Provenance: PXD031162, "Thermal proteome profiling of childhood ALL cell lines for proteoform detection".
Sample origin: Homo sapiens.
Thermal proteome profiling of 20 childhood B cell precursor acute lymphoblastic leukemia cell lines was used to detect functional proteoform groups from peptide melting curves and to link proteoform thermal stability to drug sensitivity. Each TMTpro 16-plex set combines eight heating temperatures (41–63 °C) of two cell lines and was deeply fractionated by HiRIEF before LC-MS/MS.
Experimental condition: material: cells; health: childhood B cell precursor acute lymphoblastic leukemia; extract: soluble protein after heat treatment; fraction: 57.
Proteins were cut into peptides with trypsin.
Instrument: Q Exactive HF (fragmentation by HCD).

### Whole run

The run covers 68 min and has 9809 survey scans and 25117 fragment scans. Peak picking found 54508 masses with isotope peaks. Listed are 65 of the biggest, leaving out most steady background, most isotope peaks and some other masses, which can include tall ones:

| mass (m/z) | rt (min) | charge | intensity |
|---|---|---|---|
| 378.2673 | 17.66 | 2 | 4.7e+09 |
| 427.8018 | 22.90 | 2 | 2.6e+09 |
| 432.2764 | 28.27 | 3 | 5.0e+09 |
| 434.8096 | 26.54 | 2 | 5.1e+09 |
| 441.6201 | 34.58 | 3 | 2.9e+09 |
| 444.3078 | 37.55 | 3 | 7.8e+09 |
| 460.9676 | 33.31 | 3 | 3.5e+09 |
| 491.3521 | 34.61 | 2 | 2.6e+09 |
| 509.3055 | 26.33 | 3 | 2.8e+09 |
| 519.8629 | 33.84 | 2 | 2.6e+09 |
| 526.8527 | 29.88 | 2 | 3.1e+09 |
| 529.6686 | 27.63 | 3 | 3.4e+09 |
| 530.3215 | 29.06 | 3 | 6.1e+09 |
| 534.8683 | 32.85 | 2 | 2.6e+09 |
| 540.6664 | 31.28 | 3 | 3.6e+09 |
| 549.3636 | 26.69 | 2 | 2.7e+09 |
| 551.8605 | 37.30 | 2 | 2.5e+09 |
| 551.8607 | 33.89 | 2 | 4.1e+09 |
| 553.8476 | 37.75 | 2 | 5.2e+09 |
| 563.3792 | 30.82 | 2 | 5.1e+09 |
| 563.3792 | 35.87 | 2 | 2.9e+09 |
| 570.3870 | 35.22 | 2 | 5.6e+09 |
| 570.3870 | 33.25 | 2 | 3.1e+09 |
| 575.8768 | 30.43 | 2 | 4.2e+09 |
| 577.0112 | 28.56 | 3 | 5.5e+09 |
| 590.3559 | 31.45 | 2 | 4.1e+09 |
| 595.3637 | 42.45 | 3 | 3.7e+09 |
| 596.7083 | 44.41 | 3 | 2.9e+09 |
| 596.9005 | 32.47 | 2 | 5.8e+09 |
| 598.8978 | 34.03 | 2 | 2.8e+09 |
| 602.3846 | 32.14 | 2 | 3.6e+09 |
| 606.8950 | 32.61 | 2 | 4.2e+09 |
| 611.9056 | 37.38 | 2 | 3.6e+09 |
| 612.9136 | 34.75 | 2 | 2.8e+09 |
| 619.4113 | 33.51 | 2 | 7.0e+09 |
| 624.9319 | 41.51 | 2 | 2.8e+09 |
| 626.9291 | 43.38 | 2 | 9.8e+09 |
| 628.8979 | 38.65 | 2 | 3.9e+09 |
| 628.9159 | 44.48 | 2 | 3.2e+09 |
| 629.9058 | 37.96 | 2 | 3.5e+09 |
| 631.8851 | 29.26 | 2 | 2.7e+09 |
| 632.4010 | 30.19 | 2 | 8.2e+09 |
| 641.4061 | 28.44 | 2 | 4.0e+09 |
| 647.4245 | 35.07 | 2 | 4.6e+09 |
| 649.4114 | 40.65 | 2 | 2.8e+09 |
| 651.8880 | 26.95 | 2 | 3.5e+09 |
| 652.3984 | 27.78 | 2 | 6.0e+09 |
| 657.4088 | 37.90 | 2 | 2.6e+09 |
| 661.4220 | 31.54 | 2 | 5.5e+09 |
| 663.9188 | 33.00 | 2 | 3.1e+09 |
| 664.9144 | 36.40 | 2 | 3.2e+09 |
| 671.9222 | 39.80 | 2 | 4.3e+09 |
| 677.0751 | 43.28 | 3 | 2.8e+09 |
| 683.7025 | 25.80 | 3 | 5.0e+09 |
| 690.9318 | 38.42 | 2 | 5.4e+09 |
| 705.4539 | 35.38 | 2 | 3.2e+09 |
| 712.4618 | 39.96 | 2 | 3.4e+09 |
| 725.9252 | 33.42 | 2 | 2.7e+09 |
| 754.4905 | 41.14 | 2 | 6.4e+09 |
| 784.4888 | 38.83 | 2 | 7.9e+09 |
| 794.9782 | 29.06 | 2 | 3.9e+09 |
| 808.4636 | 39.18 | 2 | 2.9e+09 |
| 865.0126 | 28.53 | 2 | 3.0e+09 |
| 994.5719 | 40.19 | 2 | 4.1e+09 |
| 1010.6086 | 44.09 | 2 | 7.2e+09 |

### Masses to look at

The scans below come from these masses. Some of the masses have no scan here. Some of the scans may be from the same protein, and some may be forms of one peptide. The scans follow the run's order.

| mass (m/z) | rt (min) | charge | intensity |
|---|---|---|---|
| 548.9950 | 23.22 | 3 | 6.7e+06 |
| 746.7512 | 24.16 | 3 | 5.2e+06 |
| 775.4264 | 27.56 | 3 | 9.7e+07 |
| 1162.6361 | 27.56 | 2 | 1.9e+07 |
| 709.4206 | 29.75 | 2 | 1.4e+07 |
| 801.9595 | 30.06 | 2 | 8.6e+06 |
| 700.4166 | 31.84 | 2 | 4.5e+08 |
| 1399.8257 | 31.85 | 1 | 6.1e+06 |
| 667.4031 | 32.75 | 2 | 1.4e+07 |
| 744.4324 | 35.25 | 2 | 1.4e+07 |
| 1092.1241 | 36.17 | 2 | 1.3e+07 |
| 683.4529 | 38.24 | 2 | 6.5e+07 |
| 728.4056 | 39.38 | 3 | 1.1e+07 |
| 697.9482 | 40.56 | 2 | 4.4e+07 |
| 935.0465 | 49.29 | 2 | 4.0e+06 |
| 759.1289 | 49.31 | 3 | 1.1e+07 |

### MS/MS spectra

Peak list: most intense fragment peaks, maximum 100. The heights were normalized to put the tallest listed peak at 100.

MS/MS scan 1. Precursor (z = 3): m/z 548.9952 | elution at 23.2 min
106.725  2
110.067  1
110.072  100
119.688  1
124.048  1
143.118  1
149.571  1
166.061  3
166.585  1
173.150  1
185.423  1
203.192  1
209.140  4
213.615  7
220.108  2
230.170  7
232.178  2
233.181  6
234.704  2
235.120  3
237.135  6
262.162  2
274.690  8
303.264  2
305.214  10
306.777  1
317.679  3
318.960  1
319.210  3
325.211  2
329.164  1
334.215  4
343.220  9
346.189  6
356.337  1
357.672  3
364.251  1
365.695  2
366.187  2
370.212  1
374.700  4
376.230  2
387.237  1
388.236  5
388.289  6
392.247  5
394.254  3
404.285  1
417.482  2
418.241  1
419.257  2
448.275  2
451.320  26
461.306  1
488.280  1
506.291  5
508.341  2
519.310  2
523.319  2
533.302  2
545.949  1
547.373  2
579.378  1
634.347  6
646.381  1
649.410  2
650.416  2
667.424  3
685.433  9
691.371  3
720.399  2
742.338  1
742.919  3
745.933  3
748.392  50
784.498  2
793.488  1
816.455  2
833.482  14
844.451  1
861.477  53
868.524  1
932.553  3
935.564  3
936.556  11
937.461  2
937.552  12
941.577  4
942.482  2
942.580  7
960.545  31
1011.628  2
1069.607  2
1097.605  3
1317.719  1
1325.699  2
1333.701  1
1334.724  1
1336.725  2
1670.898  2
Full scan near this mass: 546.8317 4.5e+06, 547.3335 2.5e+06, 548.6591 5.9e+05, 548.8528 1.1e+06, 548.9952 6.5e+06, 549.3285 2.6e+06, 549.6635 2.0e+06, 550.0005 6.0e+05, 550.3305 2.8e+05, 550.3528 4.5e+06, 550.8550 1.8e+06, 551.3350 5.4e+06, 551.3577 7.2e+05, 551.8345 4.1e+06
Hits:
- [+304.2071]-SNQGGLVHPK[+304.2071] (prob. 99%)
Marked peaks:
ion	m/z
immonium H	110.072
b6	861.477
b5	748.392
b7	960.545
y1	451.320
a6	833.482
cleaved tag	305.214
y3	685.433
y3^2	343.220
y2^2	274.690
b3	634.347
internal VH	237.135
b1	392.247
b2	506.291
internal VH-28	209.140
a7	932.553
b4	691.371
y3-18	667.424
internal HP	235.120
b8	1097.605
a8	1069.607
a5	720.399
y7	1011.628
y4	784.498
b2-18	488.280
b6-17	844.451
a1	364.251

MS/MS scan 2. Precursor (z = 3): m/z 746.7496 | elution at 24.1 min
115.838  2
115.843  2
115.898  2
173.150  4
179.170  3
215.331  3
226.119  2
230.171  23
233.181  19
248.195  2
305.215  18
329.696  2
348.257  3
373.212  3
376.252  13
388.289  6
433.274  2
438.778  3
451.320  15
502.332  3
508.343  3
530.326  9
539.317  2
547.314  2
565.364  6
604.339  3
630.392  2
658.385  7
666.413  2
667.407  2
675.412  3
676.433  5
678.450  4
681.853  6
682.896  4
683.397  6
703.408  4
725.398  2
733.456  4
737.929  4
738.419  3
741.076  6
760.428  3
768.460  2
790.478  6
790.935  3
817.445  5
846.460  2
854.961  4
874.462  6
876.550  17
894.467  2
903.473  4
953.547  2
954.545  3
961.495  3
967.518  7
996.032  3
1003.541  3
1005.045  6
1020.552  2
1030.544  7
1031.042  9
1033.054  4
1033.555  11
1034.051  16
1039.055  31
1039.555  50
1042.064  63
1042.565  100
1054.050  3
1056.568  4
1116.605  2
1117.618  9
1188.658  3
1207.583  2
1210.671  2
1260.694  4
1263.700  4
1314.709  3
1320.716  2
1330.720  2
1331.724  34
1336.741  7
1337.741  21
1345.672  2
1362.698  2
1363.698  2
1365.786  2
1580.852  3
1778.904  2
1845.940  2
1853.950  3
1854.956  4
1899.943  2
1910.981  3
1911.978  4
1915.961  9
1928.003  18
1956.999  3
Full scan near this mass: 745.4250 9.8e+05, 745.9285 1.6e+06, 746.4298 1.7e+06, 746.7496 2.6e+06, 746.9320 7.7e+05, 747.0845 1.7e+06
Hits:
- [+304.2071]-PQQSESSASRPTLNK[+304.2071] (prob. 90%)
Marked peaks:
ion	m/z
cleaved tag	305.215
y5	876.550
y1	451.320
b2	530.326
b3	658.385
precursor-17^3	741.076
b10^2	681.853
y2	565.364
b5	874.462
y10^2 isotope	683.397
y10^2	682.896
y3	678.450
y13^2	854.961
y12	1580.852
y12^2	790.935
y11-18^2	738.419
y5^2	438.778
a2	502.332
b6	961.495
b10 isotope	1363.698
a3	630.392
b10	1362.698
b14^2	894.467
b10-17	1345.672

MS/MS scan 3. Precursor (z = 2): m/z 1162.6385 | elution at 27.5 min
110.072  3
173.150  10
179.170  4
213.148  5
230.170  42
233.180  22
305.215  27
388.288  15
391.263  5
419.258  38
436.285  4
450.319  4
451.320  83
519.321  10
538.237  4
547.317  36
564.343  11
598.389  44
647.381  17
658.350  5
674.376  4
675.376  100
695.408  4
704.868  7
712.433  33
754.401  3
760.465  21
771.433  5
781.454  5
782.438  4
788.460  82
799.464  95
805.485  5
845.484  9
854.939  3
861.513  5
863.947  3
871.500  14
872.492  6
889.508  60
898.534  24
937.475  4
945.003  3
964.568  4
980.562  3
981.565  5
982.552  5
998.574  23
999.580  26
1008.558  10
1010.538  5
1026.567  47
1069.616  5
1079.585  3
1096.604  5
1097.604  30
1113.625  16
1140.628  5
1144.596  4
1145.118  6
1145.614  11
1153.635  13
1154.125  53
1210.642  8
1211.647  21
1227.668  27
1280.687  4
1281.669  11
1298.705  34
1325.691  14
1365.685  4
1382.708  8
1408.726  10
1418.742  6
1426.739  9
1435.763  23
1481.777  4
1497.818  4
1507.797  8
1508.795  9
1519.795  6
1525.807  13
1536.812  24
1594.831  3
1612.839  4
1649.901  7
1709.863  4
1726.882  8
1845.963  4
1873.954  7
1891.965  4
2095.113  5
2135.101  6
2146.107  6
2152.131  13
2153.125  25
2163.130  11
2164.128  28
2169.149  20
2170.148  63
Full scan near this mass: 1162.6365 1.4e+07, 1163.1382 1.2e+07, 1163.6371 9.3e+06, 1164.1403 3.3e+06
Hits:
- [+304.2071]-NQQITHANNTVSNFK[+304.2071] (prob. 99%)
Marked peaks:
ion	m/z
b3	675.376
y4	799.464
y1	451.320
b4	788.460
b5	889.508
precursor-17^2	1154.125
b6	1026.567
y2	598.389
b1	419.258
b2	547.317
y9	1298.705
y3	712.433
b7	1097.604
y8	1227.668
cleaved tag	305.215
y6	999.580
y11	1536.812
y5	898.534
y10	1435.763
a6	998.574
b8	1211.647
a4	760.465
a3	647.381
y7	1113.625
b5-18	871.500
b9	1325.691
b11	1525.807
precursor-18^2	1153.635
y9-17	1281.669
b6-18	1008.558
b10-18	1408.726
a2	519.321
b10	1426.739
b11-18 isotope	1508.795
b13	1726.882
y8-17	1210.642
b11-18	1507.797
b14	1873.954
b10-18^2	704.868
y12	1649.901
y10-17	1418.742
y11-17	1519.795
b4-17	771.433
a7	1069.616
y4-18	781.454
y6-17	982.552
y7-17	1096.604
b3-17	658.350
a1	391.263
y6-18	981.565
a5	861.513
a11	1497.818
b12	1612.839
y9-18	1280.687
b14^2	937.475
y3-17	695.408
y4-17	782.438
a14	1845.963
b13-17	1709.863
b12-18	1594.831
b7-18	1079.585
b13^2	863.947
immonium H	110.072
b13-18^2	854.939
b11-18^2	754.401
y14-17^2	945.003

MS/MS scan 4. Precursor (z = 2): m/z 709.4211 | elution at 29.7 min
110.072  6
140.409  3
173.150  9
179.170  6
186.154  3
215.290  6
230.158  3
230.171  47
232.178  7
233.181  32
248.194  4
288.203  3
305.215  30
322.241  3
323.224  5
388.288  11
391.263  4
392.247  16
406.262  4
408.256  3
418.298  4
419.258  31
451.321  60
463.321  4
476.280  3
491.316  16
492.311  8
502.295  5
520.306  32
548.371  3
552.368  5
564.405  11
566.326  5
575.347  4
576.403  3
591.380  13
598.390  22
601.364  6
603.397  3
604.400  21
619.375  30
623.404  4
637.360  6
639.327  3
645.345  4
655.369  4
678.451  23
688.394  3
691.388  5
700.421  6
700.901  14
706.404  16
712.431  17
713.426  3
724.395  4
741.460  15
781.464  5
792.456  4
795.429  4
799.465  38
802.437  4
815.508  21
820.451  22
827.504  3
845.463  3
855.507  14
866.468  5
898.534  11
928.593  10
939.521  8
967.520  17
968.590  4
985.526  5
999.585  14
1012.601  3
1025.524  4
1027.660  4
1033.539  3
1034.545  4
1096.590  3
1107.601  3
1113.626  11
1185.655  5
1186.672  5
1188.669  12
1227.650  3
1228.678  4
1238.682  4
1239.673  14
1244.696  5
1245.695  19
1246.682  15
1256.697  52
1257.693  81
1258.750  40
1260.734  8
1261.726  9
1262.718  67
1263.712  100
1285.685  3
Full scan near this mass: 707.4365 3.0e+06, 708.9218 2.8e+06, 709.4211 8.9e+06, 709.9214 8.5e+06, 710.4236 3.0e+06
Compared with scan 3, the neutral mass is about 906.43 Da lighter. Shared peaks include that scan's b1, y1, y2, y3, y4, y5 and y6. Shifted by that mass: that scan's b10 to 520.306 (b2 here), b11 to 619.375 (b3 here), b12 to 706.404 (b4 here), b13 to 820.451 (b5 here), b14 to 967.520 (b6 here).
Hits:
- [+304.2071]-NTVSNFK[+304.2071] (prob. 99%)
Marked peaks:
ion	m/z
y1	451.321
y4	799.465
b2	520.306
b1	419.258
b3	619.375
cleaved tag	305.215
y2	598.390
b5	820.451
y3	712.431
b6	967.520
b4	706.404
precursor-17^2	700.901
y6	999.585
a3	591.380
y5	898.534
a2	492.311
a6	939.521
precursor-18^2	700.421
b3-18	601.364
b2-18	502.295
a5	792.456
a1	391.263
b5-18	802.437
b4-18	688.394

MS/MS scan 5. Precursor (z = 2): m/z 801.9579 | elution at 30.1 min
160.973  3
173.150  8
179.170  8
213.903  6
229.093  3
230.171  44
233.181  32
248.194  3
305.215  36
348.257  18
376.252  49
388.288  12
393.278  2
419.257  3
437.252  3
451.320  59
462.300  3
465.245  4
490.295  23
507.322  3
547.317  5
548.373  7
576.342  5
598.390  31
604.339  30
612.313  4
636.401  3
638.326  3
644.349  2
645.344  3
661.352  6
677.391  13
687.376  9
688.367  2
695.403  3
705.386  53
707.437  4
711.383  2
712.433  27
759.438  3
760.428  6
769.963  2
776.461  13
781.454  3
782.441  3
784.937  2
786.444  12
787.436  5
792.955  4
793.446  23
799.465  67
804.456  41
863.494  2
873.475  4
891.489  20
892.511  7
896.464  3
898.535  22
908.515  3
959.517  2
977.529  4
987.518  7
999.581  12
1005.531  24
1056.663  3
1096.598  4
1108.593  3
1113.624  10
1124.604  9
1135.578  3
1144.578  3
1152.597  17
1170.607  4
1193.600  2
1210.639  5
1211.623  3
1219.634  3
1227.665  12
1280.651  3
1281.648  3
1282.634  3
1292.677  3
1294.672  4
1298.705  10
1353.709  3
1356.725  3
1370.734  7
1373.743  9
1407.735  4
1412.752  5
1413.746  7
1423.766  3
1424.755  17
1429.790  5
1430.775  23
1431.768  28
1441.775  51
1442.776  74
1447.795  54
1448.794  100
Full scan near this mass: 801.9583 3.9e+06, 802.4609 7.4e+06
Relative to scan 4, this peptide measures about 185.07 Da heavier. Recurring here: that scan's y1, y2, y3, y4, y5 and y6. Shifted by that mass: that scan's b1 to 604.339 (b3 here), b2 to 705.386 (b4 here), b3 to 804.456 (b5 here), b4 to 891.489 (b6 here), b5 to 1005.531 (b7 here).
Hits:
- [+304.2071]-ANNTVSNFK[+304.2071] (prob. 99%)
Marked peaks:
ion	m/z
y4	799.465
y1	451.320
b4	705.386
b1	376.252
b5	804.456
cleaved tag	305.215
y2	598.390
b3	604.339
y3	712.433
b7	1005.531
precursor-17^2	793.446
b2	490.295
y5	898.535
b6	891.489
a1	348.257
b8	1152.597
a4	677.391
a5	776.461
y6	999.581
b5-18	786.444
y8	1227.665
y7	1113.624
a8	1124.604
b4-18	687.376
b7-18	987.518
a3	576.342
y8-17	1210.639
b5-17	787.436
y7-17	1096.598
b6-18	873.475
precursor-18^2	792.955
a7	977.529
a2	462.300
y3-17	695.403
y4-17	782.441
y4-18	781.454
internal NN	229.093
b8-17	1135.578
a6	863.494

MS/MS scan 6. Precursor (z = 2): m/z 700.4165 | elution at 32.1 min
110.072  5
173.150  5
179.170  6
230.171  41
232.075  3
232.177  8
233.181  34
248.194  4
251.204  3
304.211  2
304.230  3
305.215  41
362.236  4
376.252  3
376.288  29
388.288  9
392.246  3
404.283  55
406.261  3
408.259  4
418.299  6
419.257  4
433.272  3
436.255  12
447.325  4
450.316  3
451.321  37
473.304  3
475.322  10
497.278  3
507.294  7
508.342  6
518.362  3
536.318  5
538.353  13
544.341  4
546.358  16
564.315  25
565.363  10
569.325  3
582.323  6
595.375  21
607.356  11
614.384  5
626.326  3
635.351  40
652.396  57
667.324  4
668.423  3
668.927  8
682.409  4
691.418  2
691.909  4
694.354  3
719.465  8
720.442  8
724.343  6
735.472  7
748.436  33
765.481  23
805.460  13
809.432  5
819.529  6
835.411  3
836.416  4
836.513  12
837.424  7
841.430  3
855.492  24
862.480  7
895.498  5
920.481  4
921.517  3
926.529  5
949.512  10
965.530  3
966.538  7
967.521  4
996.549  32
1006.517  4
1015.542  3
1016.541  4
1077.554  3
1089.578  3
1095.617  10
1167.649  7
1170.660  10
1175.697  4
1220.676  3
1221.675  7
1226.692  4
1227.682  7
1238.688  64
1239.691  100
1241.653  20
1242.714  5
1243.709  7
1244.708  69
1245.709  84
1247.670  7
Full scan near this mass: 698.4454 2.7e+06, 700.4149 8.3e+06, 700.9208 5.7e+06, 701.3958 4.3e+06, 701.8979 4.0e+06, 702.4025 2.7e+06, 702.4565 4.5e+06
Hits:
- [+304.2071]-VC[+57.0215]ALGGSK[+304.2071] (prob. 99%)
Marked peaks:
ion	m/z
y4	652.396
b1	404.283
cleaved tag	305.215
b3	635.351
y1	451.321
b4	748.436
y7	996.549
a1	376.288
b2	564.315
y5	765.481
y3	595.375
y2	538.353
b5	805.460
y6	836.513
a3	607.356
b7	949.512
a4	720.442
b6	862.480
a2	536.318
precursor-17^2	691.909
a7	921.517
precursor-18^2	691.418
Likely co-fragmented peptide: [+304.2071]-MAC[+57.0215]GLGGK[+304.2071] (2+, m/z 701.40): b2 507.294, y2 508.342, y3 565.363, b3 667.324, b4 724.343, y5 735.472, b5 837.424, y6 895.498, y7 966.538

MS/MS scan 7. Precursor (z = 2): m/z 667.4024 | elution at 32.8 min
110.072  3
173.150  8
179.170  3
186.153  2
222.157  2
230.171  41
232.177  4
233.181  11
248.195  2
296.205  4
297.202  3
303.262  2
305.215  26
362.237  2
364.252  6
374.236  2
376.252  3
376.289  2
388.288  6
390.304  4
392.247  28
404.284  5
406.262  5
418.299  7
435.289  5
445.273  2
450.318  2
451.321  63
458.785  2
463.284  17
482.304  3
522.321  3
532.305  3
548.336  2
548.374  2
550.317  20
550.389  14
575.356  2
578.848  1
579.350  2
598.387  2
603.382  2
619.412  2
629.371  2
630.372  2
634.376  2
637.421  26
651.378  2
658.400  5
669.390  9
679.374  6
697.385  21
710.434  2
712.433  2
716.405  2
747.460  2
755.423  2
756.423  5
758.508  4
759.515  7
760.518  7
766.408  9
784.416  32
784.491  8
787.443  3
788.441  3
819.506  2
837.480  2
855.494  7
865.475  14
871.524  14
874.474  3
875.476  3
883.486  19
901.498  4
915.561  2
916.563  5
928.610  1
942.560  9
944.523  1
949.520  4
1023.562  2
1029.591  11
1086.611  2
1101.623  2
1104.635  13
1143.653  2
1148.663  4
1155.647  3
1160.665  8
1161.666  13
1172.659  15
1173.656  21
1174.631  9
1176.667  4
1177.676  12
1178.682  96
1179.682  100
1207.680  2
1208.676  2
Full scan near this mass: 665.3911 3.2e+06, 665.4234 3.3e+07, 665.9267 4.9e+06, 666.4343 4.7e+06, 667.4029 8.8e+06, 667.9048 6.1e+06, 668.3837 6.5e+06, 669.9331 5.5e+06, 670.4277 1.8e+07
Hits:
- [+304.2071]-SASFSVK[+304.2071] (prob. 99%)
Marked peaks:
ion	m/z
y1	451.321
b5	784.416
b1	392.247
y3	637.421
cleaved tag	305.215
b4	697.385
b3	550.317
b6	883.486
b2	463.284
y2	550.389
b6-18	865.475
y5	871.524
a4	669.390
b5-18	766.408
y6	942.560
y4	784.491
a6	855.494
b4-18	679.374
a1	364.252
precursor-18^2	658.400
a2	435.289
a5	756.423
b3-18	532.305
a3	522.321
b2-18	445.273
y3-18	619.412

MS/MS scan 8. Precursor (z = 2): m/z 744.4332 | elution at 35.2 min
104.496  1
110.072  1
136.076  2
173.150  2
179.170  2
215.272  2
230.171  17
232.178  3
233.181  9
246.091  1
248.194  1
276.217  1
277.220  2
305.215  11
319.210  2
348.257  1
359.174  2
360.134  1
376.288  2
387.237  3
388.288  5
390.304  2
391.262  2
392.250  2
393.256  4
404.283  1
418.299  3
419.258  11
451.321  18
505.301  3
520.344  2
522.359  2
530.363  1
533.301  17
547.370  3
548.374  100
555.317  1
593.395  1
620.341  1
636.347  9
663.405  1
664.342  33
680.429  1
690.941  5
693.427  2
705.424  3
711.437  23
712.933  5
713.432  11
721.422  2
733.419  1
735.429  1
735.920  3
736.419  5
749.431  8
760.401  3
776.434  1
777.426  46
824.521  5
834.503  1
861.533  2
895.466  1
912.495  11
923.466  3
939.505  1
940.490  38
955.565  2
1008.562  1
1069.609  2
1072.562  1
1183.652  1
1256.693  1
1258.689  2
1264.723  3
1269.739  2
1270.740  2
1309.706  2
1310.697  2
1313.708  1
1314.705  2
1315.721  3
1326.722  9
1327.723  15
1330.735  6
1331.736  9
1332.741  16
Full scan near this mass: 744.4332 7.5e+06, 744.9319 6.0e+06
Hits:
- [+304.2071]-NNMLYPK[+304.2071] (prob. 99%)
Marked peaks:
ion	m/z
y2	548.374
b4	777.426
b5	940.490
b3	664.342
y3	711.437
y1	451.321
b2	533.301
b1	419.258
a5	912.495
cleaved tag	305.215
a3	636.347
a4	749.431
precursor-17^2 isotope	736.419
y4	824.521
b5-17	923.466
precursor-17^2	735.920
b4-17	760.401
a2	505.301
y5	955.565
immonium Y	136.076
a1	391.262
y6	1069.609
y3-18	693.427
internal NML	359.174
precursor-18^2	735.429
internal NM	246.091
y2-18	530.363

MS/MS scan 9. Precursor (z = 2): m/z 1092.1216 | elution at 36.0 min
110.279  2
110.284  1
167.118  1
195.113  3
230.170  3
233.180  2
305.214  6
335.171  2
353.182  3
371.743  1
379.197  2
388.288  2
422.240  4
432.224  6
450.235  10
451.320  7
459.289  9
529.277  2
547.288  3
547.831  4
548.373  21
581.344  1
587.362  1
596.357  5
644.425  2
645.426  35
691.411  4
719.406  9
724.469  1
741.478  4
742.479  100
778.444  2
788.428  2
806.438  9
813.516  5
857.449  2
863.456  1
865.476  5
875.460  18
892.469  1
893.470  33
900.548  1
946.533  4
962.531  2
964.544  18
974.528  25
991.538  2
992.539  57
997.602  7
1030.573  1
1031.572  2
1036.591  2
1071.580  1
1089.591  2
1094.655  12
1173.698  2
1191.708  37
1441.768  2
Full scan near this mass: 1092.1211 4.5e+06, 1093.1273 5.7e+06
Hits:
- [+304.2071]-PGPYSSVPPPSAPPPK[+304.2071] (prob. 99%)
Marked peaks:
ion	m/z
y4	742.479
b7	992.539
y9	1191.708
y3	645.426
b6	893.470
b7-18	974.528
y2	548.373
a7	964.544
b6-18	875.460
y8	1094.655
internal PPPSA	450.235
b2	459.289
b5	806.438
b4	719.406
y1	451.320
y7	997.602
cleaved tag	305.214
y5	813.516
y9^2	596.357
a6	865.476
a4	691.411
y8^2	547.831
internal PP	195.113
internal PPSA	353.182
internal PPPSAP	547.288
b8	1089.591
b12	1441.768
b5-18	788.428
a5	778.444
y9-18	1173.698
internal PPPS	379.197
y4-18	724.469
internal PP-28	167.118
b8-18	1071.580
y6	900.548

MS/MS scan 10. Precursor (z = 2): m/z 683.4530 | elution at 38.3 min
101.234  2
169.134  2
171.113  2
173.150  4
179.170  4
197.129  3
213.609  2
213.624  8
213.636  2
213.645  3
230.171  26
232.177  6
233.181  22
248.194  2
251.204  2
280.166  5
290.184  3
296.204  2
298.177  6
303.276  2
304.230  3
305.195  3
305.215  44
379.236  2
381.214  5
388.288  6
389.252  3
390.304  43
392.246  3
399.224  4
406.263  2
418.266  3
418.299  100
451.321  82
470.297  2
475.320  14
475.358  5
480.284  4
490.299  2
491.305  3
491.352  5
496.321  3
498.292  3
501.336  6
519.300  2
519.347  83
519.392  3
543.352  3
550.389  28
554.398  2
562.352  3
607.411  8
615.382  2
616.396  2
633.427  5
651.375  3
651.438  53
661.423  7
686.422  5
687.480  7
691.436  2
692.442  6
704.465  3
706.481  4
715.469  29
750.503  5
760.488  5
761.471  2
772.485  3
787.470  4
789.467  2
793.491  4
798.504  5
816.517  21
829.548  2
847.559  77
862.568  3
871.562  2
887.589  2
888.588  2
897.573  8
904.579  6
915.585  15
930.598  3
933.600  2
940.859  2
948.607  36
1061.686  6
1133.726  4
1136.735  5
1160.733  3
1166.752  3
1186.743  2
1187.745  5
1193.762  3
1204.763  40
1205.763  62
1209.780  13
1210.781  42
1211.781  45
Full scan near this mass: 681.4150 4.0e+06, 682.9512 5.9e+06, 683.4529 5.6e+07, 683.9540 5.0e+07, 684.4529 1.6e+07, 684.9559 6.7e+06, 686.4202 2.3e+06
Hits:
- [+304.2071]-ITPVTVK[+304.2071] (prob. 99%)
Marked peaks:
ion	m/z
b1	418.299
b2	519.347
y1	451.321
y5	847.559
y3	651.438
cleaved tag	305.215
a1	390.304
y6	948.607
b4	715.469
y2	550.389
b5	816.517
b6	915.585
b6-18	897.573
internal TPV	298.177
b2-18	501.336
y4	750.503
b5-18	798.504
a2	491.352
y3-18	633.427
internal TPV-18	280.166
internal TPVT	399.224
internal PV	197.129
y6-18	930.598
b3	616.396
internal PV-28	169.134
y5-18	829.548
a6	887.589

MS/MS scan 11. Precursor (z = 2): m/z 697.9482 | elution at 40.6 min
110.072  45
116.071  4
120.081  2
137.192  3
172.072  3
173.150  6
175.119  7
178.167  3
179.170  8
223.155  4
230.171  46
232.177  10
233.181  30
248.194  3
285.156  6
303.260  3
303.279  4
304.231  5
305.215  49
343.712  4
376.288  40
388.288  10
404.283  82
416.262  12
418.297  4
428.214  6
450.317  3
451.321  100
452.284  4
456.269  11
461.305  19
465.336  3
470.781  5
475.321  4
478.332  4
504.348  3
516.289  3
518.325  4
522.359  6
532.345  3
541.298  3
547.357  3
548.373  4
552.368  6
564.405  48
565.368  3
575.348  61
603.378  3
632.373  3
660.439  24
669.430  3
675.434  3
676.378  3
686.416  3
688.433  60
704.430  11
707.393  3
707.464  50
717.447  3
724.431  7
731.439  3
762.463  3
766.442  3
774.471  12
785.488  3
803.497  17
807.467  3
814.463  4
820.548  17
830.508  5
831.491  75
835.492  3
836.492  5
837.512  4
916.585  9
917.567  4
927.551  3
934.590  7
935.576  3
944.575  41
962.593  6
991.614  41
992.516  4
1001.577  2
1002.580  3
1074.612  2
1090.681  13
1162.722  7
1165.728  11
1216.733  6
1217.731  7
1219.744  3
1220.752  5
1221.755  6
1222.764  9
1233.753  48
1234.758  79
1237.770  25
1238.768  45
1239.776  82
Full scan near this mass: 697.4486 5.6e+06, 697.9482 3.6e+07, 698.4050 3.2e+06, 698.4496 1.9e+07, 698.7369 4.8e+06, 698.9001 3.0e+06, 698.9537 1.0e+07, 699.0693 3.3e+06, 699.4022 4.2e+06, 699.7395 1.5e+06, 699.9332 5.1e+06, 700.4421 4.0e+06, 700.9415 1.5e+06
Hits: unidentified

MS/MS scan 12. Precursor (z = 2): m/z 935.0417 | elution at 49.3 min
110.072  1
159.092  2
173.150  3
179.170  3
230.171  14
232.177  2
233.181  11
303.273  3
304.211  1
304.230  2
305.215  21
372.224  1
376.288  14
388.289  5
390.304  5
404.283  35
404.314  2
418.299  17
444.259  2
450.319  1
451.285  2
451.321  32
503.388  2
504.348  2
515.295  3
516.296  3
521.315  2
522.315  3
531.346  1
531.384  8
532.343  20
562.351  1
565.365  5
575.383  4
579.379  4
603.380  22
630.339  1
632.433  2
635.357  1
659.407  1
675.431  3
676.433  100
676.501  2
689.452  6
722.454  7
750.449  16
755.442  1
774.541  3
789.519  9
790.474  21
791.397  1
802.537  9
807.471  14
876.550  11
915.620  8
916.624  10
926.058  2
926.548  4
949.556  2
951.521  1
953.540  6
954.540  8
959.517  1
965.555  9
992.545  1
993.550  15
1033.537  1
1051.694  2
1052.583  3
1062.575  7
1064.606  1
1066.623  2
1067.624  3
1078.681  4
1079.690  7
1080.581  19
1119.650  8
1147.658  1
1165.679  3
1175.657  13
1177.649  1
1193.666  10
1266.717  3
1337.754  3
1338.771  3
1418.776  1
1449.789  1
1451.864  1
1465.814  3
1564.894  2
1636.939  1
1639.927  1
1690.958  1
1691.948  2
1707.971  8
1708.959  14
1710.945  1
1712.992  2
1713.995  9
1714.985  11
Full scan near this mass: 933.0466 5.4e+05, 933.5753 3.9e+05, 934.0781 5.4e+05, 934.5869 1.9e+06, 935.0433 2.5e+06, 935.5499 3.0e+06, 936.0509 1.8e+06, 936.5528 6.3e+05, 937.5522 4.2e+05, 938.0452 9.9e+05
Hits:
- [+304.2071]-VQAFGWSLPQK[+304.2071] (prob. 90%)
Marked peaks:
ion	m/z
y3	676.433
b1	404.283
y1	451.321
b3	603.380
cleaved tag	305.215
b2	532.343
b7	1080.581
b4	750.449
b6	993.550
a1	376.288
b5	807.471
b8-18	1175.657
y5	876.550
b8	1193.666
y4	789.519
a6	965.555
y7	1119.650
b7-18	1062.575
a4	722.454
y2	579.379
a3	575.383
y8	1266.717
y10	1465.814
a7	1052.583
y9	1337.754
immonium W	159.092
a2	504.348
y3-17	659.407
b10	1418.776
y2-17	562.351
Likely co-fragmented peptide: [+304.2071]-LITGIIYPQNK[+304.2071] (2+, m/z 934.59): b2 531.384, y2 565.365, b3 632.433, b4 689.452, y4 790.474, b5 802.537, b6 915.620, y5 953.540, y6 1066.623, b7 1078.681

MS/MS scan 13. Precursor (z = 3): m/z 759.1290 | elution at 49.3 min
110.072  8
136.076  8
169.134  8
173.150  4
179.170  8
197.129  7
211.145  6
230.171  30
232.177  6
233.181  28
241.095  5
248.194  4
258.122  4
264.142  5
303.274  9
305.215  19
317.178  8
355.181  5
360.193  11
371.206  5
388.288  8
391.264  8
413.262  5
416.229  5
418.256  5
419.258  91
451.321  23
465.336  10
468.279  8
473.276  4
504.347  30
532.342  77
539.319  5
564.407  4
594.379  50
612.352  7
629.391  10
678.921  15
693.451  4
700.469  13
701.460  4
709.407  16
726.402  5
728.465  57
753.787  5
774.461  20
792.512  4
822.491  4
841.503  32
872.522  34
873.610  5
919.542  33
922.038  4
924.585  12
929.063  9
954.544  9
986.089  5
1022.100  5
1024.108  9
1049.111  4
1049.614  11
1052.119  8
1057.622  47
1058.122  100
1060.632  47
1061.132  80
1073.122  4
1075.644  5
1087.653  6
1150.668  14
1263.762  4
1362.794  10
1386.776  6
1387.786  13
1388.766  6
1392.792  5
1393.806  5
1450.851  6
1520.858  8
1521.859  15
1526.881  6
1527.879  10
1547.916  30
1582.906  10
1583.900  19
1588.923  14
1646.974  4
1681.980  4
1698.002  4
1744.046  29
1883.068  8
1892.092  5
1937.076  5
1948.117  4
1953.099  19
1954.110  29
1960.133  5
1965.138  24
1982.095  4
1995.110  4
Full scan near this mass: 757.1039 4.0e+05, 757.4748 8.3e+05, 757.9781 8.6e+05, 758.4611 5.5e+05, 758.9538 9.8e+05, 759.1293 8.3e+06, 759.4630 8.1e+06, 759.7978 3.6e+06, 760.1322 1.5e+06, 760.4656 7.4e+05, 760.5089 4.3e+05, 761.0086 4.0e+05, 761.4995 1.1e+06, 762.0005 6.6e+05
Hits:
- [+304.2071]-NLPVPVYLRPLDE[+14.0157]K[+304.2071] (prob. 90%)
Marked peaks:
ion	m/z
b1	419.258
b2	532.342
b4	728.465
y2	594.379
y12^2	872.522
y5	919.542
b12^2	841.503
a2	504.347
y10	1547.916
y12	1744.046
y1	451.321
y10^2	774.461
cleaved tag	305.215
y3	709.407
b9^2	678.921
a4	700.469
b6	924.585
internal PVY	360.193
b3	629.391
y13^2	929.063
internal PV-28	169.134
immonium Y	136.076
a1	391.264
internal PV	197.129
internal LP	211.145
b7	1087.653
y9	1450.851
y6	1075.644
y11	1646.974
internal PVYL	473.276
y4	822.491

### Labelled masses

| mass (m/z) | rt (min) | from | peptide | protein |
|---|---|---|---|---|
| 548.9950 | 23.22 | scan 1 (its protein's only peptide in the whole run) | [+304.2071]-SNQGGLVHPK[+304.2071] | EIF6 (rests on one peptide) |
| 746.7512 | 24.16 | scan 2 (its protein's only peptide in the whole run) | [+304.2071]-PQQSESSASRPTLNK[+304.2071] | HEATR6 (rests on one peptide) |
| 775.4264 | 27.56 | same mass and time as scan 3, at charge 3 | [+304.2071]-NQQITHANNTVSNFK[+304.2071] | HSPH1 |
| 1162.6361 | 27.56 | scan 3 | [+304.2071]-NQQITHANNTVSNFK[+304.2071] | HSPH1 |
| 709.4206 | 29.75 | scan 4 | [+304.2071]-NTVSNFK[+304.2071] | HSPH1 |
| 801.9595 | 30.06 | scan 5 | [+304.2071]-ANNTVSNFK[+304.2071] | HSPH1 |
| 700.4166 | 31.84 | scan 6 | [+304.2071]-VC[+57.0215]ALGGSK[+304.2071] | WDR1 |
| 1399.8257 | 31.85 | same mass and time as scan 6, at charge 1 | [+304.2071]-VC[+57.0215]ALGGSK[+304.2071] | WDR1 |
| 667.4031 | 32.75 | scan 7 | [+304.2071]-SASFSVK[+304.2071] | CAMSAP2 |
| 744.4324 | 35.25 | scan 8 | [+304.2071]-NNMLYPK[+304.2071] | POLR2I |
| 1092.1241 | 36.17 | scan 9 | [+304.2071]-PGPYSSVPPPSAPPPK[+304.2071] | NOLC1 |
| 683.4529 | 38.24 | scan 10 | [+304.2071]-ITPVTVK[+304.2071] | NOLC1 |
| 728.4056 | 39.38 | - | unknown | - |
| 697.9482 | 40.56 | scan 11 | unknown | - |
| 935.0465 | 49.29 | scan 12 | [+304.2071]-VQAFGWSLPQK[+304.2071] | SPAG9 |
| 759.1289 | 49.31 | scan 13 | [+304.2071]-NLPVPVYLRPLDE[+14.0157]K[+304.2071] | SPAG9 |

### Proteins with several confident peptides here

- Scans 3, 4 and 5: 3 peptides of Heat shock protein 105 kDa (HSPH1, Q92598). These scans cover residues 54-68 of its 858 residues.
- Scans 9 and 10: 2 peptides of Nucleolar and coiled-body phosphoprotein 1 (NOLC1, Q14978). These scans cover residues 187-193 and 286-301 of its 699 residues.
- Scans 12 and 13: 2 peptides of C-Jun-amino-terminal kinase-interacting protein 4 (SPAG9, O60271). These scans cover residues 643-653 and 668-681 of its 1321 residues.